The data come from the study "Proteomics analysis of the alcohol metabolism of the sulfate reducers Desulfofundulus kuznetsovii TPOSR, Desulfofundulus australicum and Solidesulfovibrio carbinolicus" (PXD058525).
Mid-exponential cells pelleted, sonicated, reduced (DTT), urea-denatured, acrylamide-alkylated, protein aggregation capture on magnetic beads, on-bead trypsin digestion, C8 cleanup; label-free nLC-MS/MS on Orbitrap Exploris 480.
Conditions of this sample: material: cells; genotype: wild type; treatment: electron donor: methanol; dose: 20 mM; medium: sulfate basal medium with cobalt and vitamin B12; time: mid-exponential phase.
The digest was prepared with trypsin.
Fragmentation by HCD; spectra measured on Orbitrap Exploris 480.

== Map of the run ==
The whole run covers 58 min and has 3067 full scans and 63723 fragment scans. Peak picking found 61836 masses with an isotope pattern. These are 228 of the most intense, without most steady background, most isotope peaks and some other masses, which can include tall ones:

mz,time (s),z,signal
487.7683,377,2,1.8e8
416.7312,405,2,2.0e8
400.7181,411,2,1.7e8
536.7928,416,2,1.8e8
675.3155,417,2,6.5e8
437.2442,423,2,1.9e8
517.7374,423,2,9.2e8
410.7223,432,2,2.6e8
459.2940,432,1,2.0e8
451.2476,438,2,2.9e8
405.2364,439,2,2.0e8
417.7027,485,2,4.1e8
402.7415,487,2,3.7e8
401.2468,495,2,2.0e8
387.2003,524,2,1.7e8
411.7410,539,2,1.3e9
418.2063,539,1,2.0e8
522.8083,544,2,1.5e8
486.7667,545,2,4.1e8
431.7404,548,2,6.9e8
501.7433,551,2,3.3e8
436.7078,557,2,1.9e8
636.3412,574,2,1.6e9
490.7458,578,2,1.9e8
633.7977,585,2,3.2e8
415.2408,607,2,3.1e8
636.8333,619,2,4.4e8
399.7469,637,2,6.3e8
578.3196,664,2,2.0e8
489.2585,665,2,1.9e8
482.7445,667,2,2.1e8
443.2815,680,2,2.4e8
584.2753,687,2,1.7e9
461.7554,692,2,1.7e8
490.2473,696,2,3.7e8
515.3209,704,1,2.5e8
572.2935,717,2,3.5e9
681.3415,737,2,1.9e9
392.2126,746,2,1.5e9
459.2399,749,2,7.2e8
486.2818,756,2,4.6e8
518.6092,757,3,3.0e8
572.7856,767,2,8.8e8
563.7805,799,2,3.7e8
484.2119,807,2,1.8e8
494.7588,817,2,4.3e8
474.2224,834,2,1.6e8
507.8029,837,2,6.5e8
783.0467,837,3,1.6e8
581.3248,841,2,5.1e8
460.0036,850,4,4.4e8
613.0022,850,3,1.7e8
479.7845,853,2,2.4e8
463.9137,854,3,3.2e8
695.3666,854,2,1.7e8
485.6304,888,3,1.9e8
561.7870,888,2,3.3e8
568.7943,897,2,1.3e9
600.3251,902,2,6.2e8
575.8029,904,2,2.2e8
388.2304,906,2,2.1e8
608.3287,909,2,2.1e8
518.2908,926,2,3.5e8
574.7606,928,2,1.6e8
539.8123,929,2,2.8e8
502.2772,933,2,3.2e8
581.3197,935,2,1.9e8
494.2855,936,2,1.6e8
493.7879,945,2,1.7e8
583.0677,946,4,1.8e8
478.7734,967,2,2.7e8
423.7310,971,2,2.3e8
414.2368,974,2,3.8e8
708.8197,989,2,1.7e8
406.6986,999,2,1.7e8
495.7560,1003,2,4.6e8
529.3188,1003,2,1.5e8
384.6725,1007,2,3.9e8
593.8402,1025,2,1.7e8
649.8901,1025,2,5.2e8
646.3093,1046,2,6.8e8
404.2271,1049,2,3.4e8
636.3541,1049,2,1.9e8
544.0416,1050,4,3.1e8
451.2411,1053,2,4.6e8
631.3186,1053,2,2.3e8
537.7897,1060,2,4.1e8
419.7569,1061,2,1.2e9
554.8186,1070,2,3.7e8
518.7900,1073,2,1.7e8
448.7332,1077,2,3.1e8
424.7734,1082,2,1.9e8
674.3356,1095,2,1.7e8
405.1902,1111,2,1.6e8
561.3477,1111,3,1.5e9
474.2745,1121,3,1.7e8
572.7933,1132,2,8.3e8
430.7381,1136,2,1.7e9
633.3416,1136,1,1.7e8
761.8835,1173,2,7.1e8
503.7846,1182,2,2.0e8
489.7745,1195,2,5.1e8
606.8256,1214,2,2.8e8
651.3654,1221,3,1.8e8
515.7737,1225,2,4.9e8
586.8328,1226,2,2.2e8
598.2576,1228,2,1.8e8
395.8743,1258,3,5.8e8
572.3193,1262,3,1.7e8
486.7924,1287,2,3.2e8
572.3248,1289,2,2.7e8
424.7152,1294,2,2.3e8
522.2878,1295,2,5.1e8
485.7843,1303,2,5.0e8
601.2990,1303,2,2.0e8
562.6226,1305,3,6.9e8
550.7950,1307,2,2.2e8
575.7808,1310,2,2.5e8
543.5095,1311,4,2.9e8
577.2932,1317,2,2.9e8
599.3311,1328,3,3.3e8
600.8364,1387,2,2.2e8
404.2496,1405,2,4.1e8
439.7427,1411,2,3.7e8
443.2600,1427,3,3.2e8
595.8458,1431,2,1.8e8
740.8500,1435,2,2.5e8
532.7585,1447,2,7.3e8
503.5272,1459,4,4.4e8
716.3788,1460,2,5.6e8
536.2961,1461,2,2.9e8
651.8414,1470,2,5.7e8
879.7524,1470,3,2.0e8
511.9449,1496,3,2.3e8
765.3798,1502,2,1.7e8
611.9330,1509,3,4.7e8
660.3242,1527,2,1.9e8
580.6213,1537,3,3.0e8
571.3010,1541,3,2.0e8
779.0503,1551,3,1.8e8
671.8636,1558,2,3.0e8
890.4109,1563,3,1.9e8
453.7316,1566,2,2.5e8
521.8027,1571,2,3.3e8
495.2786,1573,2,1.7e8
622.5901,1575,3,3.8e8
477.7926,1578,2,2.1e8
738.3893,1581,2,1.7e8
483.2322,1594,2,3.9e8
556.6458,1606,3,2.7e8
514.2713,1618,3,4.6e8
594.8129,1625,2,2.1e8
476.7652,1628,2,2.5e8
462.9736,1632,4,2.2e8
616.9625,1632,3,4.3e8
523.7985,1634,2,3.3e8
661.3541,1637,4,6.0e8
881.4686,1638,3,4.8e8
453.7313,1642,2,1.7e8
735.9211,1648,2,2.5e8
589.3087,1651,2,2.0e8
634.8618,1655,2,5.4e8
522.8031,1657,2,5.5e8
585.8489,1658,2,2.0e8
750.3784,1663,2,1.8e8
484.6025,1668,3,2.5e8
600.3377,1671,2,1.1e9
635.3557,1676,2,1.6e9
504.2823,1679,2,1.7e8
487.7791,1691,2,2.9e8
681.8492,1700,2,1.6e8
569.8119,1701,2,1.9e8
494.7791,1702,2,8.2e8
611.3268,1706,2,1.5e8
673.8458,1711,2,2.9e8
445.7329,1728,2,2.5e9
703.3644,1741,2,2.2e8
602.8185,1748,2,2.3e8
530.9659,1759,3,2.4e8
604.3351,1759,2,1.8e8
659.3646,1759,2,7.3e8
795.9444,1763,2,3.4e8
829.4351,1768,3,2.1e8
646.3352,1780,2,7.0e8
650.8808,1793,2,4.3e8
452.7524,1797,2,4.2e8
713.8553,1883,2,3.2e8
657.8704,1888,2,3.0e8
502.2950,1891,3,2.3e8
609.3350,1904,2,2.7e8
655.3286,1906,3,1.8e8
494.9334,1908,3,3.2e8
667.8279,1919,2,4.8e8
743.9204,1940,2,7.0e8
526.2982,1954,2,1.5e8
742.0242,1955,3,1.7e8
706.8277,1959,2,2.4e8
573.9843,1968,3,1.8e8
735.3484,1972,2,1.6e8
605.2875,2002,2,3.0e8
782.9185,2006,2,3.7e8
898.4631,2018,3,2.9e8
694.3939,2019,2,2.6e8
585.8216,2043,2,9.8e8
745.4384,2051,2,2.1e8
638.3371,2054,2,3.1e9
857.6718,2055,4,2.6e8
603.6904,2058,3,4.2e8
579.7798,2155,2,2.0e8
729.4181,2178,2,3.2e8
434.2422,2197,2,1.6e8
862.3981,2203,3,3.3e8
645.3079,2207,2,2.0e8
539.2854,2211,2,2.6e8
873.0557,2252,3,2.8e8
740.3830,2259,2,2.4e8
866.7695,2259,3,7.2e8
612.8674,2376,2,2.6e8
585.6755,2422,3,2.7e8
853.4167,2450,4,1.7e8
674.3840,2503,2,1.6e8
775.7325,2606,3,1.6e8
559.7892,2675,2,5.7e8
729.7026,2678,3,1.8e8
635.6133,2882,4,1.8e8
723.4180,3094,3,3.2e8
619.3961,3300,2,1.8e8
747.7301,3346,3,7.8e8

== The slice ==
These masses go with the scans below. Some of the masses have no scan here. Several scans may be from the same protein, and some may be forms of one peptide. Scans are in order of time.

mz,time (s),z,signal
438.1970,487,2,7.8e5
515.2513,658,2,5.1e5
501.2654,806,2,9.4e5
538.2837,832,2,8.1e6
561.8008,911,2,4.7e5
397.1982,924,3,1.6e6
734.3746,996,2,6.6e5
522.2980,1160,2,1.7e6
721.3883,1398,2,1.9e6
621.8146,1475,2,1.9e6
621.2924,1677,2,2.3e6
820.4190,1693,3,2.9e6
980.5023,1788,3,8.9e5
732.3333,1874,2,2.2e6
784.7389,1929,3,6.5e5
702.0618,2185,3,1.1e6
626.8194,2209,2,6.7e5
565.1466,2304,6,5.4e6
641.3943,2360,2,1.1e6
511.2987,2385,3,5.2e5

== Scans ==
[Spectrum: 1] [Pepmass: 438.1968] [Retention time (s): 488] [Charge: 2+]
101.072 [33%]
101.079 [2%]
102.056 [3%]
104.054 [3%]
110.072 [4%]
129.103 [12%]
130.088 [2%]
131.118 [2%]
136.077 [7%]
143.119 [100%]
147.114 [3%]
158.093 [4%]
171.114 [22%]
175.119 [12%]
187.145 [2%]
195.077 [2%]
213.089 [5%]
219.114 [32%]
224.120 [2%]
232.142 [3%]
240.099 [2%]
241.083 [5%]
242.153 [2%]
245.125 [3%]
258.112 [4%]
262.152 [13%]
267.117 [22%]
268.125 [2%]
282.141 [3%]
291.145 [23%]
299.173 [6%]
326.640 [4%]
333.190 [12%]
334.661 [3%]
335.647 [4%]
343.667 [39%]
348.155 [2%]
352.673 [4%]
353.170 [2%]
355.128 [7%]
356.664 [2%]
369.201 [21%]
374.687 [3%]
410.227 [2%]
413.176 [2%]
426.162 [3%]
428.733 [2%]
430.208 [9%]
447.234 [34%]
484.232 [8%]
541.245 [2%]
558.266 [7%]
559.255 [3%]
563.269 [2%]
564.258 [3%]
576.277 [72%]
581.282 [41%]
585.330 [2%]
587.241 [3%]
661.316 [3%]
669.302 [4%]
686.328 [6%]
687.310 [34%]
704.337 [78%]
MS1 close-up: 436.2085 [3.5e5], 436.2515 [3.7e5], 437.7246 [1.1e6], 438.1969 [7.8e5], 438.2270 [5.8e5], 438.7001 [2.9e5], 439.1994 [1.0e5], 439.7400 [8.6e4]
Call: YMPDHGR (0.99)
Source protein: DNA methylase (C3Y92_05970, A0A4V0YQM4, Solidesulfovibrio carbinolicus)
What each peak is: 104.054 = immonium M, 110.072 = immonium H, 136.077 = immonium Y, 158.093 = y1-17, 175.119 = y1, 232.142 = y2, 267.117 = a2, 282.141 = y5-18^2, 291.145 = y5^2, 348.155 = y6-17^2, 356.664 = y6^2, 369.201 = y3, 484.232 = y4, 563.269 = y5-18, 564.258 = y5-17, 581.282 = y5
Probable second peptide in the scan: GLQENASR [z=2] - 171.114 = b2, 262.152 = y2, 299.173 = b3, 333.190 = y3, 447.234 = y4, 576.277 = y5, 704.337 = y6

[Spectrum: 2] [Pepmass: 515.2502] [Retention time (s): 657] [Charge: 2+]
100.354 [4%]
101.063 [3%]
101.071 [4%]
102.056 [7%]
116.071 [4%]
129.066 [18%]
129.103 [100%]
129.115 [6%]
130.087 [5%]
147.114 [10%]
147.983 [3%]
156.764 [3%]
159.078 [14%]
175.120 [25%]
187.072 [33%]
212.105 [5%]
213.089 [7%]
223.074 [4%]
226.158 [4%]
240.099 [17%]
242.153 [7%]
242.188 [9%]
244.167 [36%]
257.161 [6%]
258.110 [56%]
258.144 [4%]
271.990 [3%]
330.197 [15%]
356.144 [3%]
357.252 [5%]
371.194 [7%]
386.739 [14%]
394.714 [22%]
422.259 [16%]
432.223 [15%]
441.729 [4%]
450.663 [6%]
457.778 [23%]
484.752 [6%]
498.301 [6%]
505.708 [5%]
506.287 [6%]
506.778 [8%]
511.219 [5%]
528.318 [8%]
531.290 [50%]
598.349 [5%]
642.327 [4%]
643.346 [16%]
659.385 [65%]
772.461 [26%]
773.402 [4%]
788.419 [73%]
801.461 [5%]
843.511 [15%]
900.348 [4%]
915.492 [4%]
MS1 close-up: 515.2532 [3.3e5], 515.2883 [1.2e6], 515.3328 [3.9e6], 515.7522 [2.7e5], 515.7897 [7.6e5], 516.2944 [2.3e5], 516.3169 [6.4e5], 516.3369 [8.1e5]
Call: EQEDGNLPK (0.95)
Source protein: DNA mismatch repair protein MutS (mutS, A0A4P6HQQ4, Solidesulfovibrio carbinolicus)
What each peak is: 101.071 = immonium Q, 102.056 = a1, 129.103 = y1-18, 130.087 = y1-17, 147.114 = y1, 226.158 = y2-18, 240.099 = b2-18, 244.167 = y2, 258.110 = b2, 357.252 = y3, 528.318 = y5, 643.346 = y6

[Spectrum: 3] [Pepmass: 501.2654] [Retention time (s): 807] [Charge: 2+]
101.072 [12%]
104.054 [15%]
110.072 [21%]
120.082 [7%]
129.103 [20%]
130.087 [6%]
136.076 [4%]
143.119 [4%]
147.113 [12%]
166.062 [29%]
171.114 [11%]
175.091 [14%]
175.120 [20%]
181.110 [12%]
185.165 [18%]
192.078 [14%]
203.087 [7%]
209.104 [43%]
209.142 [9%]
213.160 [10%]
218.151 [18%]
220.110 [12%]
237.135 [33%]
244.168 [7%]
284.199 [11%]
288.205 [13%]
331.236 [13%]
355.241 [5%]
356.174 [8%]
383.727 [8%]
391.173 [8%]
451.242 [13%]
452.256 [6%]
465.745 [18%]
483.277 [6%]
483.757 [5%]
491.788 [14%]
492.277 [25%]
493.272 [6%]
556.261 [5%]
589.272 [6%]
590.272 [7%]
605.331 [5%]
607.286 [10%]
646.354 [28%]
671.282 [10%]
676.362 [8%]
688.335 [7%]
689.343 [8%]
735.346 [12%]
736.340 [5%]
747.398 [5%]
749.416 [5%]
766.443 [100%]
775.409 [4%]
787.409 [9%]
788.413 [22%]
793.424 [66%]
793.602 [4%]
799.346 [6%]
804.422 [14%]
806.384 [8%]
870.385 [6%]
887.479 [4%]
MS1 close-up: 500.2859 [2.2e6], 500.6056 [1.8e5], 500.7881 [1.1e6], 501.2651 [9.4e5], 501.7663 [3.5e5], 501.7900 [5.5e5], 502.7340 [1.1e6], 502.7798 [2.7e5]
Call: AHFTQELR (0.99)
Source protein: DNA methylase (C3Y92_05970, A0A4V0YQM4, Solidesulfovibrio carbinolicus)
What each peak is: 101.072 = immonium Q, 110.072 = immonium H, 120.082 = immonium F, 175.120 = y1, 181.110 = a2, 209.104 = b2, 220.110 = b4-18^2, 288.205 = y2, 356.174 = b3, 465.745 = y7^2, 646.354 = y5, 775.409 = y6-18, 793.424 = y6

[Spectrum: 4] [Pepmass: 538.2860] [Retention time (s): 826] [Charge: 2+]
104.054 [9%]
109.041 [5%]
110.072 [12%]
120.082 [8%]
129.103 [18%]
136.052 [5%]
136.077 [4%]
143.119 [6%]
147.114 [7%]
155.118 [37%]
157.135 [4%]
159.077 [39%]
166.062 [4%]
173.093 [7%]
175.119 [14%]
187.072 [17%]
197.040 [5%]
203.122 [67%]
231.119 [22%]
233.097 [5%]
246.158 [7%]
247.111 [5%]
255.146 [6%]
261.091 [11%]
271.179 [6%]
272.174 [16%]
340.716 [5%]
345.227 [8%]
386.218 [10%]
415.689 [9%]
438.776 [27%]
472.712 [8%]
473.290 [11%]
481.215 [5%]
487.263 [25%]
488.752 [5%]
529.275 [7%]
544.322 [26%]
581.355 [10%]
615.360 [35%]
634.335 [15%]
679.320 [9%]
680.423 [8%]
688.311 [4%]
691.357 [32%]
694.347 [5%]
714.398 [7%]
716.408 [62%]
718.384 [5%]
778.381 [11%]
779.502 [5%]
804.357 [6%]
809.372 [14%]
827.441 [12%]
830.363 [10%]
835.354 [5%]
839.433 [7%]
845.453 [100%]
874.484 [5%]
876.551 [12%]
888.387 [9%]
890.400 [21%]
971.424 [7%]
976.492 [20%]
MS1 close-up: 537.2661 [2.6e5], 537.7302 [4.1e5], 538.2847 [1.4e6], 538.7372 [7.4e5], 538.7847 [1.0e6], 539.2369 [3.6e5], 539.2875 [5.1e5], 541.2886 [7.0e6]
Call: VMETAAQVAR (0.99)
Source protein: DNA mismatch repair protein MutS (mutS, A0A4P6HQQ4, Solidesulfovibrio carbinolicus)
What each peak is: 104.054 = immonium M, 173.093 = int(TA), 175.119 = y1, 203.122 = a2, 231.119 = b2, 233.097 = int(ME-28), 246.158 = y2, 261.091 = int(ME), 345.227 = y3, 473.290 = y4, 488.752 = y9^2, 529.275 = precursor-18^2, 544.322 = y5, 615.360 = y6, 716.408 = y7, 827.441 = y8-18, 845.453 = y8, 976.492 = y9

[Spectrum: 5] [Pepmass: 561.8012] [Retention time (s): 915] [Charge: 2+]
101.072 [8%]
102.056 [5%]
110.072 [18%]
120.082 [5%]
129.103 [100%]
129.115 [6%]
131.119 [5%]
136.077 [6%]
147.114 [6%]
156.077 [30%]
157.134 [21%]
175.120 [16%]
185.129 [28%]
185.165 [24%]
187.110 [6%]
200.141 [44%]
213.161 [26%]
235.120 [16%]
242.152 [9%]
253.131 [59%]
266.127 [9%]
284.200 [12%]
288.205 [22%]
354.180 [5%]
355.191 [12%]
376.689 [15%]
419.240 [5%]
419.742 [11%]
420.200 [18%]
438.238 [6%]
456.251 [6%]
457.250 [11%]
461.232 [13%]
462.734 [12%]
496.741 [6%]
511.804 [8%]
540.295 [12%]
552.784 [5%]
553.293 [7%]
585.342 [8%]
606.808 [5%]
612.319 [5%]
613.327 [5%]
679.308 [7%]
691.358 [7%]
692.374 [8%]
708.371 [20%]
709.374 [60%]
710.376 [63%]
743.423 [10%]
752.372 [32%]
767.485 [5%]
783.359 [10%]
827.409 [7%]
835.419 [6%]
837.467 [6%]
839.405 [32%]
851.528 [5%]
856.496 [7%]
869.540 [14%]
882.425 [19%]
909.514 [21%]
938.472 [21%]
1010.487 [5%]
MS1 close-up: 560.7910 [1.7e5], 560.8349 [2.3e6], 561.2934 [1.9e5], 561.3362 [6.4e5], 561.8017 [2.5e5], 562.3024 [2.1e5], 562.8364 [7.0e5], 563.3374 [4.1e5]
Call: ALVSPDHDIR (0.99)
Source protein: N-acyl-L-homoserine lactone synthetase (C3Y92_03420, A0A4V0YQH7, Solidesulfovibrio carbinolicus)
What each peak is: 110.072 = immonium H, 129.115 = immonium R, 157.134 = a2, 175.120 = y1, 185.129 = b2, 284.200 = b3, 288.205 = y2, 376.689 = y6^2, 420.200 = y7^2, 461.232 = y8-17^2, 540.295 = y4, 553.293 = precursor-17^2, 752.372 = y6, 839.405 = y7, 938.472 = y8

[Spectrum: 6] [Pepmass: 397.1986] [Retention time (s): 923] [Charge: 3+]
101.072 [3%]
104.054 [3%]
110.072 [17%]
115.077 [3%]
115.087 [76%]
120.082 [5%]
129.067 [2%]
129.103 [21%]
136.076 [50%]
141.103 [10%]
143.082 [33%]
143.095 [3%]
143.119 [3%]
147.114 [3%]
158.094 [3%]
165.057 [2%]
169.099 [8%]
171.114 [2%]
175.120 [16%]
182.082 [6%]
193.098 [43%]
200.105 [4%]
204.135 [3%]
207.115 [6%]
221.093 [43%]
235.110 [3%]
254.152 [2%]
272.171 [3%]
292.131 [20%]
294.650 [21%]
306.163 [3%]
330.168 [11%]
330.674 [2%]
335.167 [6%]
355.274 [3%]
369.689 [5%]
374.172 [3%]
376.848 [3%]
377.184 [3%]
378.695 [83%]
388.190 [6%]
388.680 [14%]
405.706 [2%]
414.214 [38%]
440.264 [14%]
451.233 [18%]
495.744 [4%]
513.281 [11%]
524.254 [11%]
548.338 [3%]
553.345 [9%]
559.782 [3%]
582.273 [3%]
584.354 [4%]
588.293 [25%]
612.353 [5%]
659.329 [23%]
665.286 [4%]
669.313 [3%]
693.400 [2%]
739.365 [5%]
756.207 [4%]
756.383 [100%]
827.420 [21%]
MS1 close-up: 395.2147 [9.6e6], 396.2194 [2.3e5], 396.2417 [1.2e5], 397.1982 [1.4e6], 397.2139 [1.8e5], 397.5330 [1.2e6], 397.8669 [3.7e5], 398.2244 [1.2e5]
Call: AAGYAPAHFER (0.99)
Source protein: DNA mismatch repair protein MutS (mutS, A0A4P6HQQ4, Solidesulfovibrio carbinolicus)
What each peak is: 101.072 = int(AG-28), 110.072 = immonium H, 115.087 = a2, 120.082 = immonium F, 129.067 = int(AG), 136.076 = immonium Y, 141.103 = int(AP-28), 143.082 = b2, 158.094 = y1-17, 169.099 = int(AP), 175.120 = y1, 193.098 = int(GY-28), 200.105 = b3, 207.115 = int(YA-28), 221.093 = int(GY), 235.110 = int(YA), 292.131 = int(AGY), 294.650 = y4^2, 330.168 = y5^2, 369.689 = y6-18^2, 378.695 = y6^2, 414.214 = y7^2, 451.233 = y3, 495.744 = y8^2, 524.254 = y9^2, 582.273 = int(PAHFE), 588.293 = y4, 659.329 = y5, 756.383 = y6, 827.420 = y7

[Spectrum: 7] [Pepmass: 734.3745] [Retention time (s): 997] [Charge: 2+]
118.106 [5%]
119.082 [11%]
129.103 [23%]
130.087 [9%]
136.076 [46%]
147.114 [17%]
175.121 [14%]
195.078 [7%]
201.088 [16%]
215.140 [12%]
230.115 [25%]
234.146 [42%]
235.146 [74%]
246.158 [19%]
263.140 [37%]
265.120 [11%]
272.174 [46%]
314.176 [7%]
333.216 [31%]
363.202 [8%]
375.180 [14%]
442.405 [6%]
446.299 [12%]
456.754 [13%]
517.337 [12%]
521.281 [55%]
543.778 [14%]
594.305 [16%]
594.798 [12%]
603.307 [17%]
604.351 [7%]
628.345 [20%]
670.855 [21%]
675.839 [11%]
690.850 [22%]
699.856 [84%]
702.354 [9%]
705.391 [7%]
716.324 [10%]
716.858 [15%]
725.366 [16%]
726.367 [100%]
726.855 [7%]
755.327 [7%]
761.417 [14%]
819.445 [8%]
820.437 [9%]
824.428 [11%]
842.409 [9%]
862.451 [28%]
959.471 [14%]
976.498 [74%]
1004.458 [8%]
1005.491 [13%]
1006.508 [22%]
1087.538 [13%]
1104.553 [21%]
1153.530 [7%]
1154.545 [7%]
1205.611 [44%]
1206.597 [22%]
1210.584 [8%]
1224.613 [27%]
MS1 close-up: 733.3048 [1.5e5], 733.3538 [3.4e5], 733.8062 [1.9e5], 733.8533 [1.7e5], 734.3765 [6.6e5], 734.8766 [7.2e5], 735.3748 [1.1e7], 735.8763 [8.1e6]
Call: VYTQNTDEAIVSK (0.99)
Source protein: DNA methylase (C3Y92_05970, A0A4V0YQM4, Solidesulfovibrio carbinolicus)
What each peak is: 129.103 = y1-18, 130.087 = y1-17, 136.076 = immonium Y, 147.114 = y1, 201.088 = int(EA), 230.115 = int(TQ), 234.146 = y2, 235.146 = a2, 263.140 = b2, 265.120 = int(YT), 333.216 = y3, 446.299 = y4, 517.337 = y5, 543.778 = y10-18^2, 594.305 = y11-18^2, 594.798 = y11-17^2, 603.307 = y11^2, 675.839 = y12-18^2, 725.366 = precursor-18^2, 761.417 = y7, 862.451 = y8, 959.471 = y9-17, 976.498 = y9, 1087.538 = y10-17, 1104.553 = y10, 1205.611 = y11

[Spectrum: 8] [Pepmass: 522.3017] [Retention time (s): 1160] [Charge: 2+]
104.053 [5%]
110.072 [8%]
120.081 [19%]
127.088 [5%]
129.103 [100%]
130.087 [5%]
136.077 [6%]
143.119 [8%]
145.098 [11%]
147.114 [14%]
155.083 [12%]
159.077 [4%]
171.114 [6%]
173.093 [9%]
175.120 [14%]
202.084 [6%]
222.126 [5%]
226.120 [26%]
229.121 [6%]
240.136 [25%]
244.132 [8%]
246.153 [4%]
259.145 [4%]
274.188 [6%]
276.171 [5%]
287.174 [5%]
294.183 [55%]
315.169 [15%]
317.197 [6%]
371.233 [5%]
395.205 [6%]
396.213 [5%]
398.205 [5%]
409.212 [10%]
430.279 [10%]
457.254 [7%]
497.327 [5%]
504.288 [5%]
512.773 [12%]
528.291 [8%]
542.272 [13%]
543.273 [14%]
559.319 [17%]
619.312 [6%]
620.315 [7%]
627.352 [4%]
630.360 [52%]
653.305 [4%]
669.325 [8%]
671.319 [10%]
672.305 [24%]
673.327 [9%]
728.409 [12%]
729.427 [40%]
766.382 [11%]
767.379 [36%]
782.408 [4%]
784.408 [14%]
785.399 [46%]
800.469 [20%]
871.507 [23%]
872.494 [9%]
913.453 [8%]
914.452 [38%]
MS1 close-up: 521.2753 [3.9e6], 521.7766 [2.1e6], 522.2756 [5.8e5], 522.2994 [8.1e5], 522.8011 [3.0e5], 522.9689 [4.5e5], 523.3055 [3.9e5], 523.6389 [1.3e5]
Call: ATAAVAELAAR (0.99)
Source protein: Carbamoyltransferase (hypF, A0A4P6HQA9, Solidesulfovibrio carbinolicus)
What each peak is: 145.098 = a2, 155.083 = b2-18, 173.093 = b2, 175.120 = y1, 226.120 = b3-18, 244.132 = b3, 246.153 = y2, 287.174 = a4, 315.169 = b4, 317.197 = y3, 430.279 = y4, 559.319 = y5, 630.360 = y6, 729.427 = y7, 800.469 = y8, 871.507 = y9
Probable second peptide in the scan: EKLEFYGR [z=2] - 371.233 = b3, 395.205 = y3, 542.272 = y4, 671.319 = y5, 784.408 = y6

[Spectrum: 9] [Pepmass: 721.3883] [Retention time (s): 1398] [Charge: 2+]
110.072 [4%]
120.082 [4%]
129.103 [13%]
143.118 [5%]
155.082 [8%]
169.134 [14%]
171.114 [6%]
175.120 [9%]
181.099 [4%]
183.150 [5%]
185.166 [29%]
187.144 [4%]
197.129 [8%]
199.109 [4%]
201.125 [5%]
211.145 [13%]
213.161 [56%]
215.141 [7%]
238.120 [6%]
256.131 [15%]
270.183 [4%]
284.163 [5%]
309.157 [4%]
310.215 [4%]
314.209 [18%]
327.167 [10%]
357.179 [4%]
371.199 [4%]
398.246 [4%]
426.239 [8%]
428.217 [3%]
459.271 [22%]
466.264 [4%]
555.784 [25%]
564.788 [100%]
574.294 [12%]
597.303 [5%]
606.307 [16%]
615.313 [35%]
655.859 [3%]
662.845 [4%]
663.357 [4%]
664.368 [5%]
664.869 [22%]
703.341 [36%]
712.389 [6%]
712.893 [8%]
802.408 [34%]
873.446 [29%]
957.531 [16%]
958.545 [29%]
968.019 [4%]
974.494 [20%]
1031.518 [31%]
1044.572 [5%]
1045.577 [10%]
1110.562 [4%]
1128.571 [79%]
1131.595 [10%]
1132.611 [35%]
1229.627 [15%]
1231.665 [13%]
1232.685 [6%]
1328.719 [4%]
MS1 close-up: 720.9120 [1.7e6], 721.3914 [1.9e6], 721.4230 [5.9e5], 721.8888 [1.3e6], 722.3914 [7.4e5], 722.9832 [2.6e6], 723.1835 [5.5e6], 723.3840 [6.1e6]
Call: VLTPGTAVEDGNLR (0.99)
Source protein: DNA mismatch repair protein MutS (mutS, A0A4P6HQQ4, Solidesulfovibrio carbinolicus)
What each peak is: 143.118 = int(AV-28), 155.082 = int(PG), 171.114 = int(AV), 175.120 = y1, 181.099 = int(TP-18), 185.166 = a2, 187.144 = int(LT-28), 197.129 = int(LT-18), 199.109 = int(TP), 213.161 = b2, 215.141 = int(LT), 238.120 = int(TPG-18), 256.131 = int(TPG), 314.209 = b3, 327.167 = int(PGTA), 357.179 = int(TPGT), 426.239 = int(PGTAV), 428.217 = y8-18^2, 459.271 = y4, 555.784 = y11-18^2, 564.788 = y11^2, 574.294 = y5, 606.307 = y12-18^2, 615.313 = y12^2, 662.845 = y13-18^2, 703.341 = y6, 712.389 = precursor-18^2, 712.893 = precursor-18^2 isotope, 802.408 = y7, 873.446 = y8, 974.494 = y9, 1031.518 = y10, 1110.562 = y11-18, 1128.571 = y11, 1229.627 = y12

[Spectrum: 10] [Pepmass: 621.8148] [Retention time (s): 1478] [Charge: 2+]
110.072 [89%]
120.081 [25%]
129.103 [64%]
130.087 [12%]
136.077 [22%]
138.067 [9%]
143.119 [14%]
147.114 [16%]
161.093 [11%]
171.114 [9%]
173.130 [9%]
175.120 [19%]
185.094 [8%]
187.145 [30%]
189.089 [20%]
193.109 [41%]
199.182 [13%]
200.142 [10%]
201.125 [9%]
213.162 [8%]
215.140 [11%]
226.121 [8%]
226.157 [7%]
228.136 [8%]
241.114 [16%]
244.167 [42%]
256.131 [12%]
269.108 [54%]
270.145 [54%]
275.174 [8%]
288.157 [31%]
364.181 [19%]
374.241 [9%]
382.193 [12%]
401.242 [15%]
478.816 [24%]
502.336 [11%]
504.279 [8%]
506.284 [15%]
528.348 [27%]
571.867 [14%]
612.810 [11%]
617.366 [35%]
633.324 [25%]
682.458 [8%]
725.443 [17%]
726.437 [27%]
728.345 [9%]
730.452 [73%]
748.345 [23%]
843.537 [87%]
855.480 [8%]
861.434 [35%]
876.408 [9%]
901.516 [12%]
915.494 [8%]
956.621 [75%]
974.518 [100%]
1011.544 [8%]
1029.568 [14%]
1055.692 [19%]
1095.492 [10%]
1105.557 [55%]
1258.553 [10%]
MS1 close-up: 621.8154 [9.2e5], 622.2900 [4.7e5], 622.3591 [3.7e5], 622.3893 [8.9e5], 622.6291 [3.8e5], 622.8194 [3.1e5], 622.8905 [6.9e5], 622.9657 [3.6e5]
Call: HMLLDEVTER (0.99)
Source protein: DNA mismatch repair protein MutS (mutS, A0A4P6HQQ4, Solidesulfovibrio carbinolicus)
What each peak is: 110.072 = immonium H, 175.120 = y1, 241.114 = a2, 269.108 = b2, 364.181 = b3-18, 382.193 = b3, 504.279 = y4, 612.810 = precursor-18^2, 633.324 = y5, 748.345 = y6, 861.434 = y7, 974.518 = y8, 1105.557 = y9
Probable second peptide in the scan: TSVLLLDKVGAK [z=2] - 147.114 = y1, 189.089 = b2, 275.174 = y3, 288.157 = b3, 374.241 = y4, 401.242 = b4, 502.336 = y5, 617.366 = y6, 730.452 = y7, 843.537 = y8, 956.621 = y9, 1055.692 = y10

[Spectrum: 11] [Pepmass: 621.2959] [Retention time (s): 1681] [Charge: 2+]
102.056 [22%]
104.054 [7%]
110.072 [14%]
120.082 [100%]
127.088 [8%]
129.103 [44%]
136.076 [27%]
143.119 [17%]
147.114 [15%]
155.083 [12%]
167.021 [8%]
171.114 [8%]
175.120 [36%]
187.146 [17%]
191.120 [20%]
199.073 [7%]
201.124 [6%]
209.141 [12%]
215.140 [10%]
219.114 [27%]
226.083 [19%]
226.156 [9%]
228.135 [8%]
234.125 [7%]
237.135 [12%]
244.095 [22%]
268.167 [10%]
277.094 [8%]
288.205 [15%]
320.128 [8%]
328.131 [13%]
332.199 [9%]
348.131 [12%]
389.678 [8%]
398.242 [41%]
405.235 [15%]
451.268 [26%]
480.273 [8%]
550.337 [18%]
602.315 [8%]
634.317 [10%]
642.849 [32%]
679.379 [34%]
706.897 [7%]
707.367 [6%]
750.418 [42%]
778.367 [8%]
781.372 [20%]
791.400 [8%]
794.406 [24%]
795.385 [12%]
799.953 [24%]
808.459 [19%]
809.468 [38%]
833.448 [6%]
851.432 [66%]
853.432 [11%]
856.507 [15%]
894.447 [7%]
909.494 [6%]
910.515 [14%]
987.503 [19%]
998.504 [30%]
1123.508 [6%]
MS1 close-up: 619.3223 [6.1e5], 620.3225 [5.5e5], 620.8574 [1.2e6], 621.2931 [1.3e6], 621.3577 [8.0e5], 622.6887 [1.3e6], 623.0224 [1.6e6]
Call: ENFGDEVYLR (0.99)
Source protein: [FeFe] hydrogenase H-cluster radical SAM maturase HydE (C3Y92_00485, A0A4P6HH50, Solidesulfovibrio carbinolicus)
What each peak is: 102.056 = a1, 120.082 = immonium F, 136.076 = immonium Y, 175.120 = y1, 226.083 = b2-18, 244.095 = b2, 288.205 = y2, 320.128 = int(FGD), 451.268 = y3, 550.337 = y4, 679.379 = y5, 794.406 = y6, 851.432 = y7, 998.504 = y8

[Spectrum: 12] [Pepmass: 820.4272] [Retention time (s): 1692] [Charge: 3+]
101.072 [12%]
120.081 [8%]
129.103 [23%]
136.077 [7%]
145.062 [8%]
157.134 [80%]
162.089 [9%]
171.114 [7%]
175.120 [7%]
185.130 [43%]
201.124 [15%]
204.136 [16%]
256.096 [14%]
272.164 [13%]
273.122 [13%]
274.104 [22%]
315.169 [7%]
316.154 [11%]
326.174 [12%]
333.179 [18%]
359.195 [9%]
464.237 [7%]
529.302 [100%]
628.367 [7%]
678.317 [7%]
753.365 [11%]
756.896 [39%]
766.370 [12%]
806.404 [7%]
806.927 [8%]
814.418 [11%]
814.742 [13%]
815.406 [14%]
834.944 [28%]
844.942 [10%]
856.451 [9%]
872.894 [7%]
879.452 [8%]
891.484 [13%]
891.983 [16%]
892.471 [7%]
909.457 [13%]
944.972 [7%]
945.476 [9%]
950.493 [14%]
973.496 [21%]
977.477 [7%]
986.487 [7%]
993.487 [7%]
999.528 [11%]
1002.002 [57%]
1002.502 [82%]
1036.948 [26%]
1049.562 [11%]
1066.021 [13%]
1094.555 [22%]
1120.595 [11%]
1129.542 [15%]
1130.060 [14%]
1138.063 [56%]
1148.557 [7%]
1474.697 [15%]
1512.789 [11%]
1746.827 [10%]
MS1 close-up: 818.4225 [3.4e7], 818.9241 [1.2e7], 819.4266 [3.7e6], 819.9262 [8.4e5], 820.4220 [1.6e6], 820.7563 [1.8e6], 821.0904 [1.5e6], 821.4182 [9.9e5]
Call: ISDFSQIGVPASHAVAISTNSTTR (0.90)
Source protein: DNA methylase (C3Y92_05970, A0A4V0YQM4, Solidesulfovibrio carbinolicus)
What each peak is: 101.072 = immonium Q, 120.081 = immonium F, 175.120 = y1, 201.124 = b2, 316.154 = b3, 678.317 = b6, 756.896 = y15^2, 766.370 = y7, 814.418 = precursor-18^3, 814.742 = precursor-17^3, 834.944 = y17^2, 879.452 = y8, 891.484 = y18^2, 891.983 = y18^2 isotope, 950.493 = y9, 1049.562 = y10, 1120.595 = y11, 1130.060 = y22^2, 1512.789 = y15
Probable second peptide in the scan: ALSGQGGAEALREAYENNVPVEGK [z=3] - 185.130 = b2, 204.136 = y2, 272.164 = b3, 333.179 = y3, 529.302 = y5, 628.367 = y6, 856.451 = y8, 1148.557 = y10

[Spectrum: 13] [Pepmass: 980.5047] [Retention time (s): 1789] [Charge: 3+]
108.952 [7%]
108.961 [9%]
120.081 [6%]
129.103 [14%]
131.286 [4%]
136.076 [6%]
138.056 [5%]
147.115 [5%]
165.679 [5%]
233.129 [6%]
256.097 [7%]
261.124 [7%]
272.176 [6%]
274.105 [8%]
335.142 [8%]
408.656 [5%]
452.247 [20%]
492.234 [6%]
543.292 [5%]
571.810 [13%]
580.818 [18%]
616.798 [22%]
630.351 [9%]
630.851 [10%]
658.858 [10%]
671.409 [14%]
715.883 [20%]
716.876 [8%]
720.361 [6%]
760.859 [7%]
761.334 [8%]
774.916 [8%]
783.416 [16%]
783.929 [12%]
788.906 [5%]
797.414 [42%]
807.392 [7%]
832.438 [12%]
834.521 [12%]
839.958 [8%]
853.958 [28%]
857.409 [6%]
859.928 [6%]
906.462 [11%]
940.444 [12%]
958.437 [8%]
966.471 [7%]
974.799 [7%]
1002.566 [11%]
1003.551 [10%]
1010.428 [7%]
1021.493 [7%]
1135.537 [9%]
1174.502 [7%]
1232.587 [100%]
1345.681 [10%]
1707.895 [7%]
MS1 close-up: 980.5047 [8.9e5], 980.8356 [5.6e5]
Call: GGRHPVVEAVTGVGNYIPNDVSLDESTR isolated at M+1 (0.99)
Source protein: DNA mismatch repair protein MutS (mutS, A0A4P6HQQ4, Solidesulfovibrio carbinolicus)
What each peak is: 136.076 = immonium Y, 452.247 = b9^2, 543.292 = b11-18^2, 571.810 = b12-18^2, 580.818 = b12^2, 616.798 = y11^2, 630.351 = b13^2, 630.851 = b13^2 isotope, 658.858 = b14^2, 715.883 = b15^2, 720.361 = y6, 788.906 = b16-17^2, 797.414 = b16^2, 807.392 = y7, 832.438 = b8, 853.958 = b17^2, 906.462 = y8, 1002.566 = b10, 1021.493 = y9, 1135.537 = y10, 1232.587 = y11, 1345.681 = y12

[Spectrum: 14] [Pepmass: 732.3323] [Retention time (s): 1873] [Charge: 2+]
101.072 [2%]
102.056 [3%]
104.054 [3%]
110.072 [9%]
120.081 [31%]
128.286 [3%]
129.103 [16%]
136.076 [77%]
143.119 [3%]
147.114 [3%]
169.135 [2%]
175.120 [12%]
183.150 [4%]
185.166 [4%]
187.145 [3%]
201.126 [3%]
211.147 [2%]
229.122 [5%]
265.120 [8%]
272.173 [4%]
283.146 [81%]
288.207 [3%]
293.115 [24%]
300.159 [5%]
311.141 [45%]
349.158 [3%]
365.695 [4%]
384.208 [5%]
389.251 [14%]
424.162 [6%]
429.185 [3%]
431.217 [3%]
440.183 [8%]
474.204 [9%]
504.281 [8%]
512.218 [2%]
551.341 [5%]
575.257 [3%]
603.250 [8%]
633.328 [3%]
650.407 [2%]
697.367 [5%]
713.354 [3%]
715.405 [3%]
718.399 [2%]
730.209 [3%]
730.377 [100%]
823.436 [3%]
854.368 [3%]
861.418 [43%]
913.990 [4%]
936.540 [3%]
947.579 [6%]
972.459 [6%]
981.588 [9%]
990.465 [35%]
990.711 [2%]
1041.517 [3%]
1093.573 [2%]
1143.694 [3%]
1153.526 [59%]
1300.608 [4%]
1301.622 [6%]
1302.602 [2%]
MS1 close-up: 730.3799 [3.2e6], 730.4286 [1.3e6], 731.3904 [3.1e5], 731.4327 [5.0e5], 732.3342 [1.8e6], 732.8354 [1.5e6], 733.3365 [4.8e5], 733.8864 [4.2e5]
Call: none found

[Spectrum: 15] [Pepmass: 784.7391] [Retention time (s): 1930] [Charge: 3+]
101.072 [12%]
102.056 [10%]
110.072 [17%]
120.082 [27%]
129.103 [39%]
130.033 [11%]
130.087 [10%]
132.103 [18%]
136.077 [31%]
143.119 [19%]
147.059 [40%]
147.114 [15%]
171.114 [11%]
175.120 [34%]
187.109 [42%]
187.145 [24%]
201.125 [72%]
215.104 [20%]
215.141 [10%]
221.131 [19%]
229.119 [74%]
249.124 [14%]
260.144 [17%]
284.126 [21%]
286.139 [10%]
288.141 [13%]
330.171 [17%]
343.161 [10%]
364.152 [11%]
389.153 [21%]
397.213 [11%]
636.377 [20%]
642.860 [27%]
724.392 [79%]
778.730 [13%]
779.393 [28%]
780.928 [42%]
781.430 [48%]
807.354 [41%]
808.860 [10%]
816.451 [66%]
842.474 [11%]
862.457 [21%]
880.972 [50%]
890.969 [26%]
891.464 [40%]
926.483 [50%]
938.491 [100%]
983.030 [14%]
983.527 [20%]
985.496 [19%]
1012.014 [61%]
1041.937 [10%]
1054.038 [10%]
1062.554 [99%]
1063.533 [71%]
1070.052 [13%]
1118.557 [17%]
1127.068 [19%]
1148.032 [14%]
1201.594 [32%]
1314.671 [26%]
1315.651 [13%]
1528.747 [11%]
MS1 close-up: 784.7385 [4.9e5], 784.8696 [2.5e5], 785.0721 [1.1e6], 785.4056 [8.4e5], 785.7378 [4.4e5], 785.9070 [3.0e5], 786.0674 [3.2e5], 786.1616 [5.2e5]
Call: VETFDEALYAQSRPGLTLADR (0.99)
Source protein: [FeFe] hydrogenase H-cluster radical SAM maturase HydE (C3Y92_00485, A0A4P6HH50, Solidesulfovibrio carbinolicus)
What each peak is: 101.072 = immonium Q, 102.056 = immonium E, 120.082 = immonium F, 136.077 = immonium Y, 143.119 = int(GL-28), 171.114 = int(GL), 175.120 = y1, 187.145 = int(LT-28), 201.125 = a2, 215.141 = int(LT), 221.131 = int(TF-28), 229.119 = b2, 249.124 = int(TF), 330.171 = b3, 364.152 = int(TFD), 642.860 = y12^2, 724.392 = y13^2, 778.730 = precursor-18^3, 780.928 = y14^2, 781.430 = y14^2 isotope, 816.451 = y15^2, 842.474 = y8, 880.972 = y16^2, 938.491 = y17^2, 1012.014 = y18^2, 1054.038 = y19-17^2, 1062.554 = y19^2, 1118.557 = y20-17^2, 1127.068 = y20^2

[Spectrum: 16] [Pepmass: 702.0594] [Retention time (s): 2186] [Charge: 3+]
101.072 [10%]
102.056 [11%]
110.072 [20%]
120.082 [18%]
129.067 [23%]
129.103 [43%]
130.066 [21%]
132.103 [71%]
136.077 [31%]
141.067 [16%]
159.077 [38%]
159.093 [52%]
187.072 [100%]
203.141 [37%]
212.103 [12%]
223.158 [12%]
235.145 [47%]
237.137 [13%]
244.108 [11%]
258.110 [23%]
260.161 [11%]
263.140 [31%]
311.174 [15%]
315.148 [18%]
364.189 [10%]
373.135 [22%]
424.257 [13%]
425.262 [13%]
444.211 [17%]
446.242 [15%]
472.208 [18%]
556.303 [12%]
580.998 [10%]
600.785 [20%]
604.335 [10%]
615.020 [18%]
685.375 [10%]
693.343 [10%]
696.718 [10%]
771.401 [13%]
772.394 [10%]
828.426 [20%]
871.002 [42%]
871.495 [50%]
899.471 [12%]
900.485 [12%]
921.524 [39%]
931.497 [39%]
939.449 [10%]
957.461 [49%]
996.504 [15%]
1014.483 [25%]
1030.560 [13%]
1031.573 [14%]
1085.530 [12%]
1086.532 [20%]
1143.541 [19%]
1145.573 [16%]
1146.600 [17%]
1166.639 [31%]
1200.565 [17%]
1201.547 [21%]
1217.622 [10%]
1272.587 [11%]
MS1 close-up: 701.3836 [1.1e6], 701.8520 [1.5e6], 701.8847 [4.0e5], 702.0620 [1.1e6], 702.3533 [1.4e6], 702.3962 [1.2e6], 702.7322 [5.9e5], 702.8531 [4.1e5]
Call: YVTPALKELEDKLLASGEK (0.60)
Source protein: DNA mismatch repair protein MutS (mutS, A0A4P6HQQ4, Solidesulfovibrio carbinolicus), if the peptide is right
What each peak is: 102.056 = immonium E, 129.103 = y1-18, 136.077 = immonium Y, 235.145 = a2, 263.140 = b2, 364.189 = b3, 580.998 = y16^3, 604.335 = y6, 685.375 = b12-18^2, 871.002 = y16^2, 921.524 = y17^2

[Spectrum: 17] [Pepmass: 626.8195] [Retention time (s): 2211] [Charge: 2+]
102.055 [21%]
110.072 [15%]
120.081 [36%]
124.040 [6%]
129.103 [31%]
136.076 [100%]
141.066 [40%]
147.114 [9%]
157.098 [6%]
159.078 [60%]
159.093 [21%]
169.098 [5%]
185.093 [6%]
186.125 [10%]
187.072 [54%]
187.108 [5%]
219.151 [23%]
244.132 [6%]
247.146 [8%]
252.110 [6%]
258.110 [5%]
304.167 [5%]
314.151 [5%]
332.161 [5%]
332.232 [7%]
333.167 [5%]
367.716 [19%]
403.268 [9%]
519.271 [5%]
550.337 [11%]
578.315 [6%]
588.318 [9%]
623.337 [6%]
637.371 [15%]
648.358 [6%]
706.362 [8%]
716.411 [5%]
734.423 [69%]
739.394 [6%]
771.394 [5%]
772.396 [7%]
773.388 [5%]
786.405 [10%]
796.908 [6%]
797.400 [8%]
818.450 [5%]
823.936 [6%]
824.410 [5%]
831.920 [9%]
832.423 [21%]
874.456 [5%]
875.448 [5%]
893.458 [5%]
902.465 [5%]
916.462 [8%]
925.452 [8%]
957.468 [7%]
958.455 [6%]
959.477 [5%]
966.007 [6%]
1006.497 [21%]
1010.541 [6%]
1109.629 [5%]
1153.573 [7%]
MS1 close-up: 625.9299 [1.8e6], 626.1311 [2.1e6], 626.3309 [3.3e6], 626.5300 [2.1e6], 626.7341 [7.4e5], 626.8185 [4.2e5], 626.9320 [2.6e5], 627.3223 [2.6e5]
Call: VFGYYFELSK (0.99)
Source protein: DNA mismatch repair protein MutS (mutS, A0A4P6HQQ4, Solidesulfovibrio carbinolicus)
What each peak is: 102.055 = immonium E, 120.081 = immonium F, 129.103 = y1-18, 136.076 = immonium Y, 147.114 = y1, 219.151 = a2, 247.146 = b2, 304.167 = b3, 623.337 = y5, 786.405 = y6, 1006.497 = y8, 1153.573 = y9
Probable second peptide in the scan: GEADVDKLEWGALNVHNPAVYLPSFAGKK [z=5] - 187.072 = b2, 258.110 = b3, 332.232 = y3, 403.268 = y4, 550.337 = y5, 637.371 = y6, 734.423 = y7

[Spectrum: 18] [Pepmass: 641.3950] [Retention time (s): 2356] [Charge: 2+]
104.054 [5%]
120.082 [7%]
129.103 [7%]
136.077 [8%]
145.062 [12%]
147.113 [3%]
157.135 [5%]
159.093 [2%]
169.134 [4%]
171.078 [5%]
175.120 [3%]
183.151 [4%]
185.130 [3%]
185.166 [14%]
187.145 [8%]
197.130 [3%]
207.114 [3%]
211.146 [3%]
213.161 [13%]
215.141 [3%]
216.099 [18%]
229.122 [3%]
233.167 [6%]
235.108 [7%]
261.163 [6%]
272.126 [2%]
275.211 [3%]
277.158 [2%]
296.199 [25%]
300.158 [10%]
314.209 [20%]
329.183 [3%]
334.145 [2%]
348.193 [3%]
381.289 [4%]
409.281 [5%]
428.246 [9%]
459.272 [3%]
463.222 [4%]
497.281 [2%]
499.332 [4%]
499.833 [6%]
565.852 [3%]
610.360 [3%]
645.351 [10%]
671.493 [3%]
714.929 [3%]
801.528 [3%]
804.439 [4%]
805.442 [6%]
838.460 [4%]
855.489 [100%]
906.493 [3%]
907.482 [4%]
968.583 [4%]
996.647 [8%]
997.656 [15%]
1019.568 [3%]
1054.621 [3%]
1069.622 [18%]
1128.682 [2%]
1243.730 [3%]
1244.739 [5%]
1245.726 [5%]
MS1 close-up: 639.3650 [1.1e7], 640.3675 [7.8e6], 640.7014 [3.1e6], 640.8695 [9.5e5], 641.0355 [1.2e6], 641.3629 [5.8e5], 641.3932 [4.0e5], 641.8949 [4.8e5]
Call: LVTIPIWGQVR (0.99)
Source protein: Putative tRNA (cytidine(34)-2'-O)-methyltransferase (C3Y92_13060, A0A4P6HN94, Solidesulfovibrio carbinolicus)
What each peak is: 159.093 = immonium W, 175.120 = y1, 183.151 = int(IP-28), 185.166 = a2, 187.145 = int(TI-28), 197.130 = int(TI-18), 211.146 = int(IP), 213.161 = b2, 215.141 = int(TI), 296.199 = b3-18, 314.209 = b3, 409.281 = b4-18, 428.246 = y7^2, 459.272 = y4, 645.351 = y5, 838.460 = y7-17, 855.489 = y7, 1069.622 = y9

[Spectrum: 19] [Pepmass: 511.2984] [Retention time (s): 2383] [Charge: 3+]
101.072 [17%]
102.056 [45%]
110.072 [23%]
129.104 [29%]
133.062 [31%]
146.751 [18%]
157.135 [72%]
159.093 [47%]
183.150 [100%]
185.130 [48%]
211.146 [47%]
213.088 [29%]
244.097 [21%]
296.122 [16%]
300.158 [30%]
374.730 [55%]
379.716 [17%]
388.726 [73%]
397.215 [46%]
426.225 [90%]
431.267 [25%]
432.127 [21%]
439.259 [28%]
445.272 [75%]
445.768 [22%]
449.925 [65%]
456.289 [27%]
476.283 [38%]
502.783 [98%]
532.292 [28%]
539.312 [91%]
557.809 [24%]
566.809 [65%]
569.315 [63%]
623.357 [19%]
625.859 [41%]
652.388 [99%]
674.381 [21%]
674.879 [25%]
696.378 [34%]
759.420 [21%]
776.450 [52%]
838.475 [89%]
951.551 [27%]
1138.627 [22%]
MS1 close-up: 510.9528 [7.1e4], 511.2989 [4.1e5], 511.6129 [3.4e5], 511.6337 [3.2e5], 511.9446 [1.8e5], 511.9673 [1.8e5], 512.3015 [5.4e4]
Call: LAPLADIWLLHNR (0.99)
Source protein: Carbamoyltransferase (hypF, A0A4P6HQA9, Solidesulfovibrio carbinolicus)
What each peak is: 110.072 = immonium H, 157.135 = a2, 159.093 = immonium W, 185.130 = b2, 300.158 = int(LAD), 426.225 = y3, 449.925 = y11^3, 476.283 = y7^2, 539.312 = y4, 569.315 = y9^2, 625.859 = y10^2, 652.388 = y5, 674.381 = y11^2, 674.879 = y11^2 isotope, 696.378 = int(PLADIW), 838.475 = y6, 951.551 = y7

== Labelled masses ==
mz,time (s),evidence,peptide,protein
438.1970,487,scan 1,YMPDHGR,DNA methylase (A0A4V0YQM4)
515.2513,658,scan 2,EQEDGNLPK,mutS
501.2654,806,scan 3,AHFTQELR,DNA methylase (A0A4V0YQM4)
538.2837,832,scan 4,VMETAAQVAR,mutS
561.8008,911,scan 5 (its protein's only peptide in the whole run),ALVSPDHDIR,N-acyl-L-homoserine lactone synthetase (A0A4V0YQH7) (rests on one peptide)
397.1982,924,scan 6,AAGYAPAHFER,mutS
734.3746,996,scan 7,VYTQNTDEAIVSK,DNA methylase (A0A4V0YQM4)
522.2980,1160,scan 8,ATAAVAELAAR,hypF
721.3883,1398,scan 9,VLTPGTAVEDGNLR,mutS
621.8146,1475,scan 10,HMLLDEVTER,mutS
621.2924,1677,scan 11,ENFGDEVYLR,[FeFe] hydrogenase H-cluster radical SAM maturase HydE (A0A4P6HH50)
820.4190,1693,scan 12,ISDFSQIGVPASHAVAISTNSTTR,DNA methylase (A0A4V0YQM4)
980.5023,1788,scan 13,GGRHPVVEAVTGVGNYIPNDVSLDESTR isolated at M+1,mutS
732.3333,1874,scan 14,unknown,-
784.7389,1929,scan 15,VETFDEALYAQSRPGLTLADR,[FeFe] hydrogenase H-cluster radical SAM maturase HydE (A0A4P6HH50)
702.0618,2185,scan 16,YVTPALKELEDKLLASGEK (uncertain),"mutS, if the peptide is right"
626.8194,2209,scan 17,VFGYYFELSK,mutS
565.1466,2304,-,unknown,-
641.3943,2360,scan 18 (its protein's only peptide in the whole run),LVTIPIWGQVR,Putative tRNA (cytidine(34)-2'-O)-methyltransferase (A0A4P6HN94) (rests on one peptide)
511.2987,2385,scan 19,LAPLADIWLLHNR,hypF

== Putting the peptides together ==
- Scans 1, 3, 7 and 12: 4 peptides of DNA methylase (C3Y92_05970, A0A4V0YQM4, Solidesulfovibrio carbinolicus). These scans cover residues 38-45, 449-455, 483-506 and 542-554 of its 940 residues.
- Scans 2, 4, 6, 9, 10, 13 and 17: 7 peptides of DNA mismatch repair protein MutS (mutS, A0A4P6HQQ4, Solidesulfovibrio carbinolicus). These scans cover residues 112-125, 269-278, 462-470, 478-498, 549-558 and 589-616 of its 887 residues. Scan 16 may belong here too.
- Scans 8 and 19: 2 peptides of Carbamoyltransferase (hypF, A0A4P6HQA9, Solidesulfovibrio carbinolicus). These scans cover residues 202-212 and 358-370 of its 779 residues.
- Scans 11 and 15: 2 peptides of [FeFe] hydrogenase H-cluster radical SAM maturase HydE (C3Y92_00485, A0A4P6HH50, Solidesulfovibrio carbinolicus). These scans cover residues 28-37 and 144-164 of its 331 residues.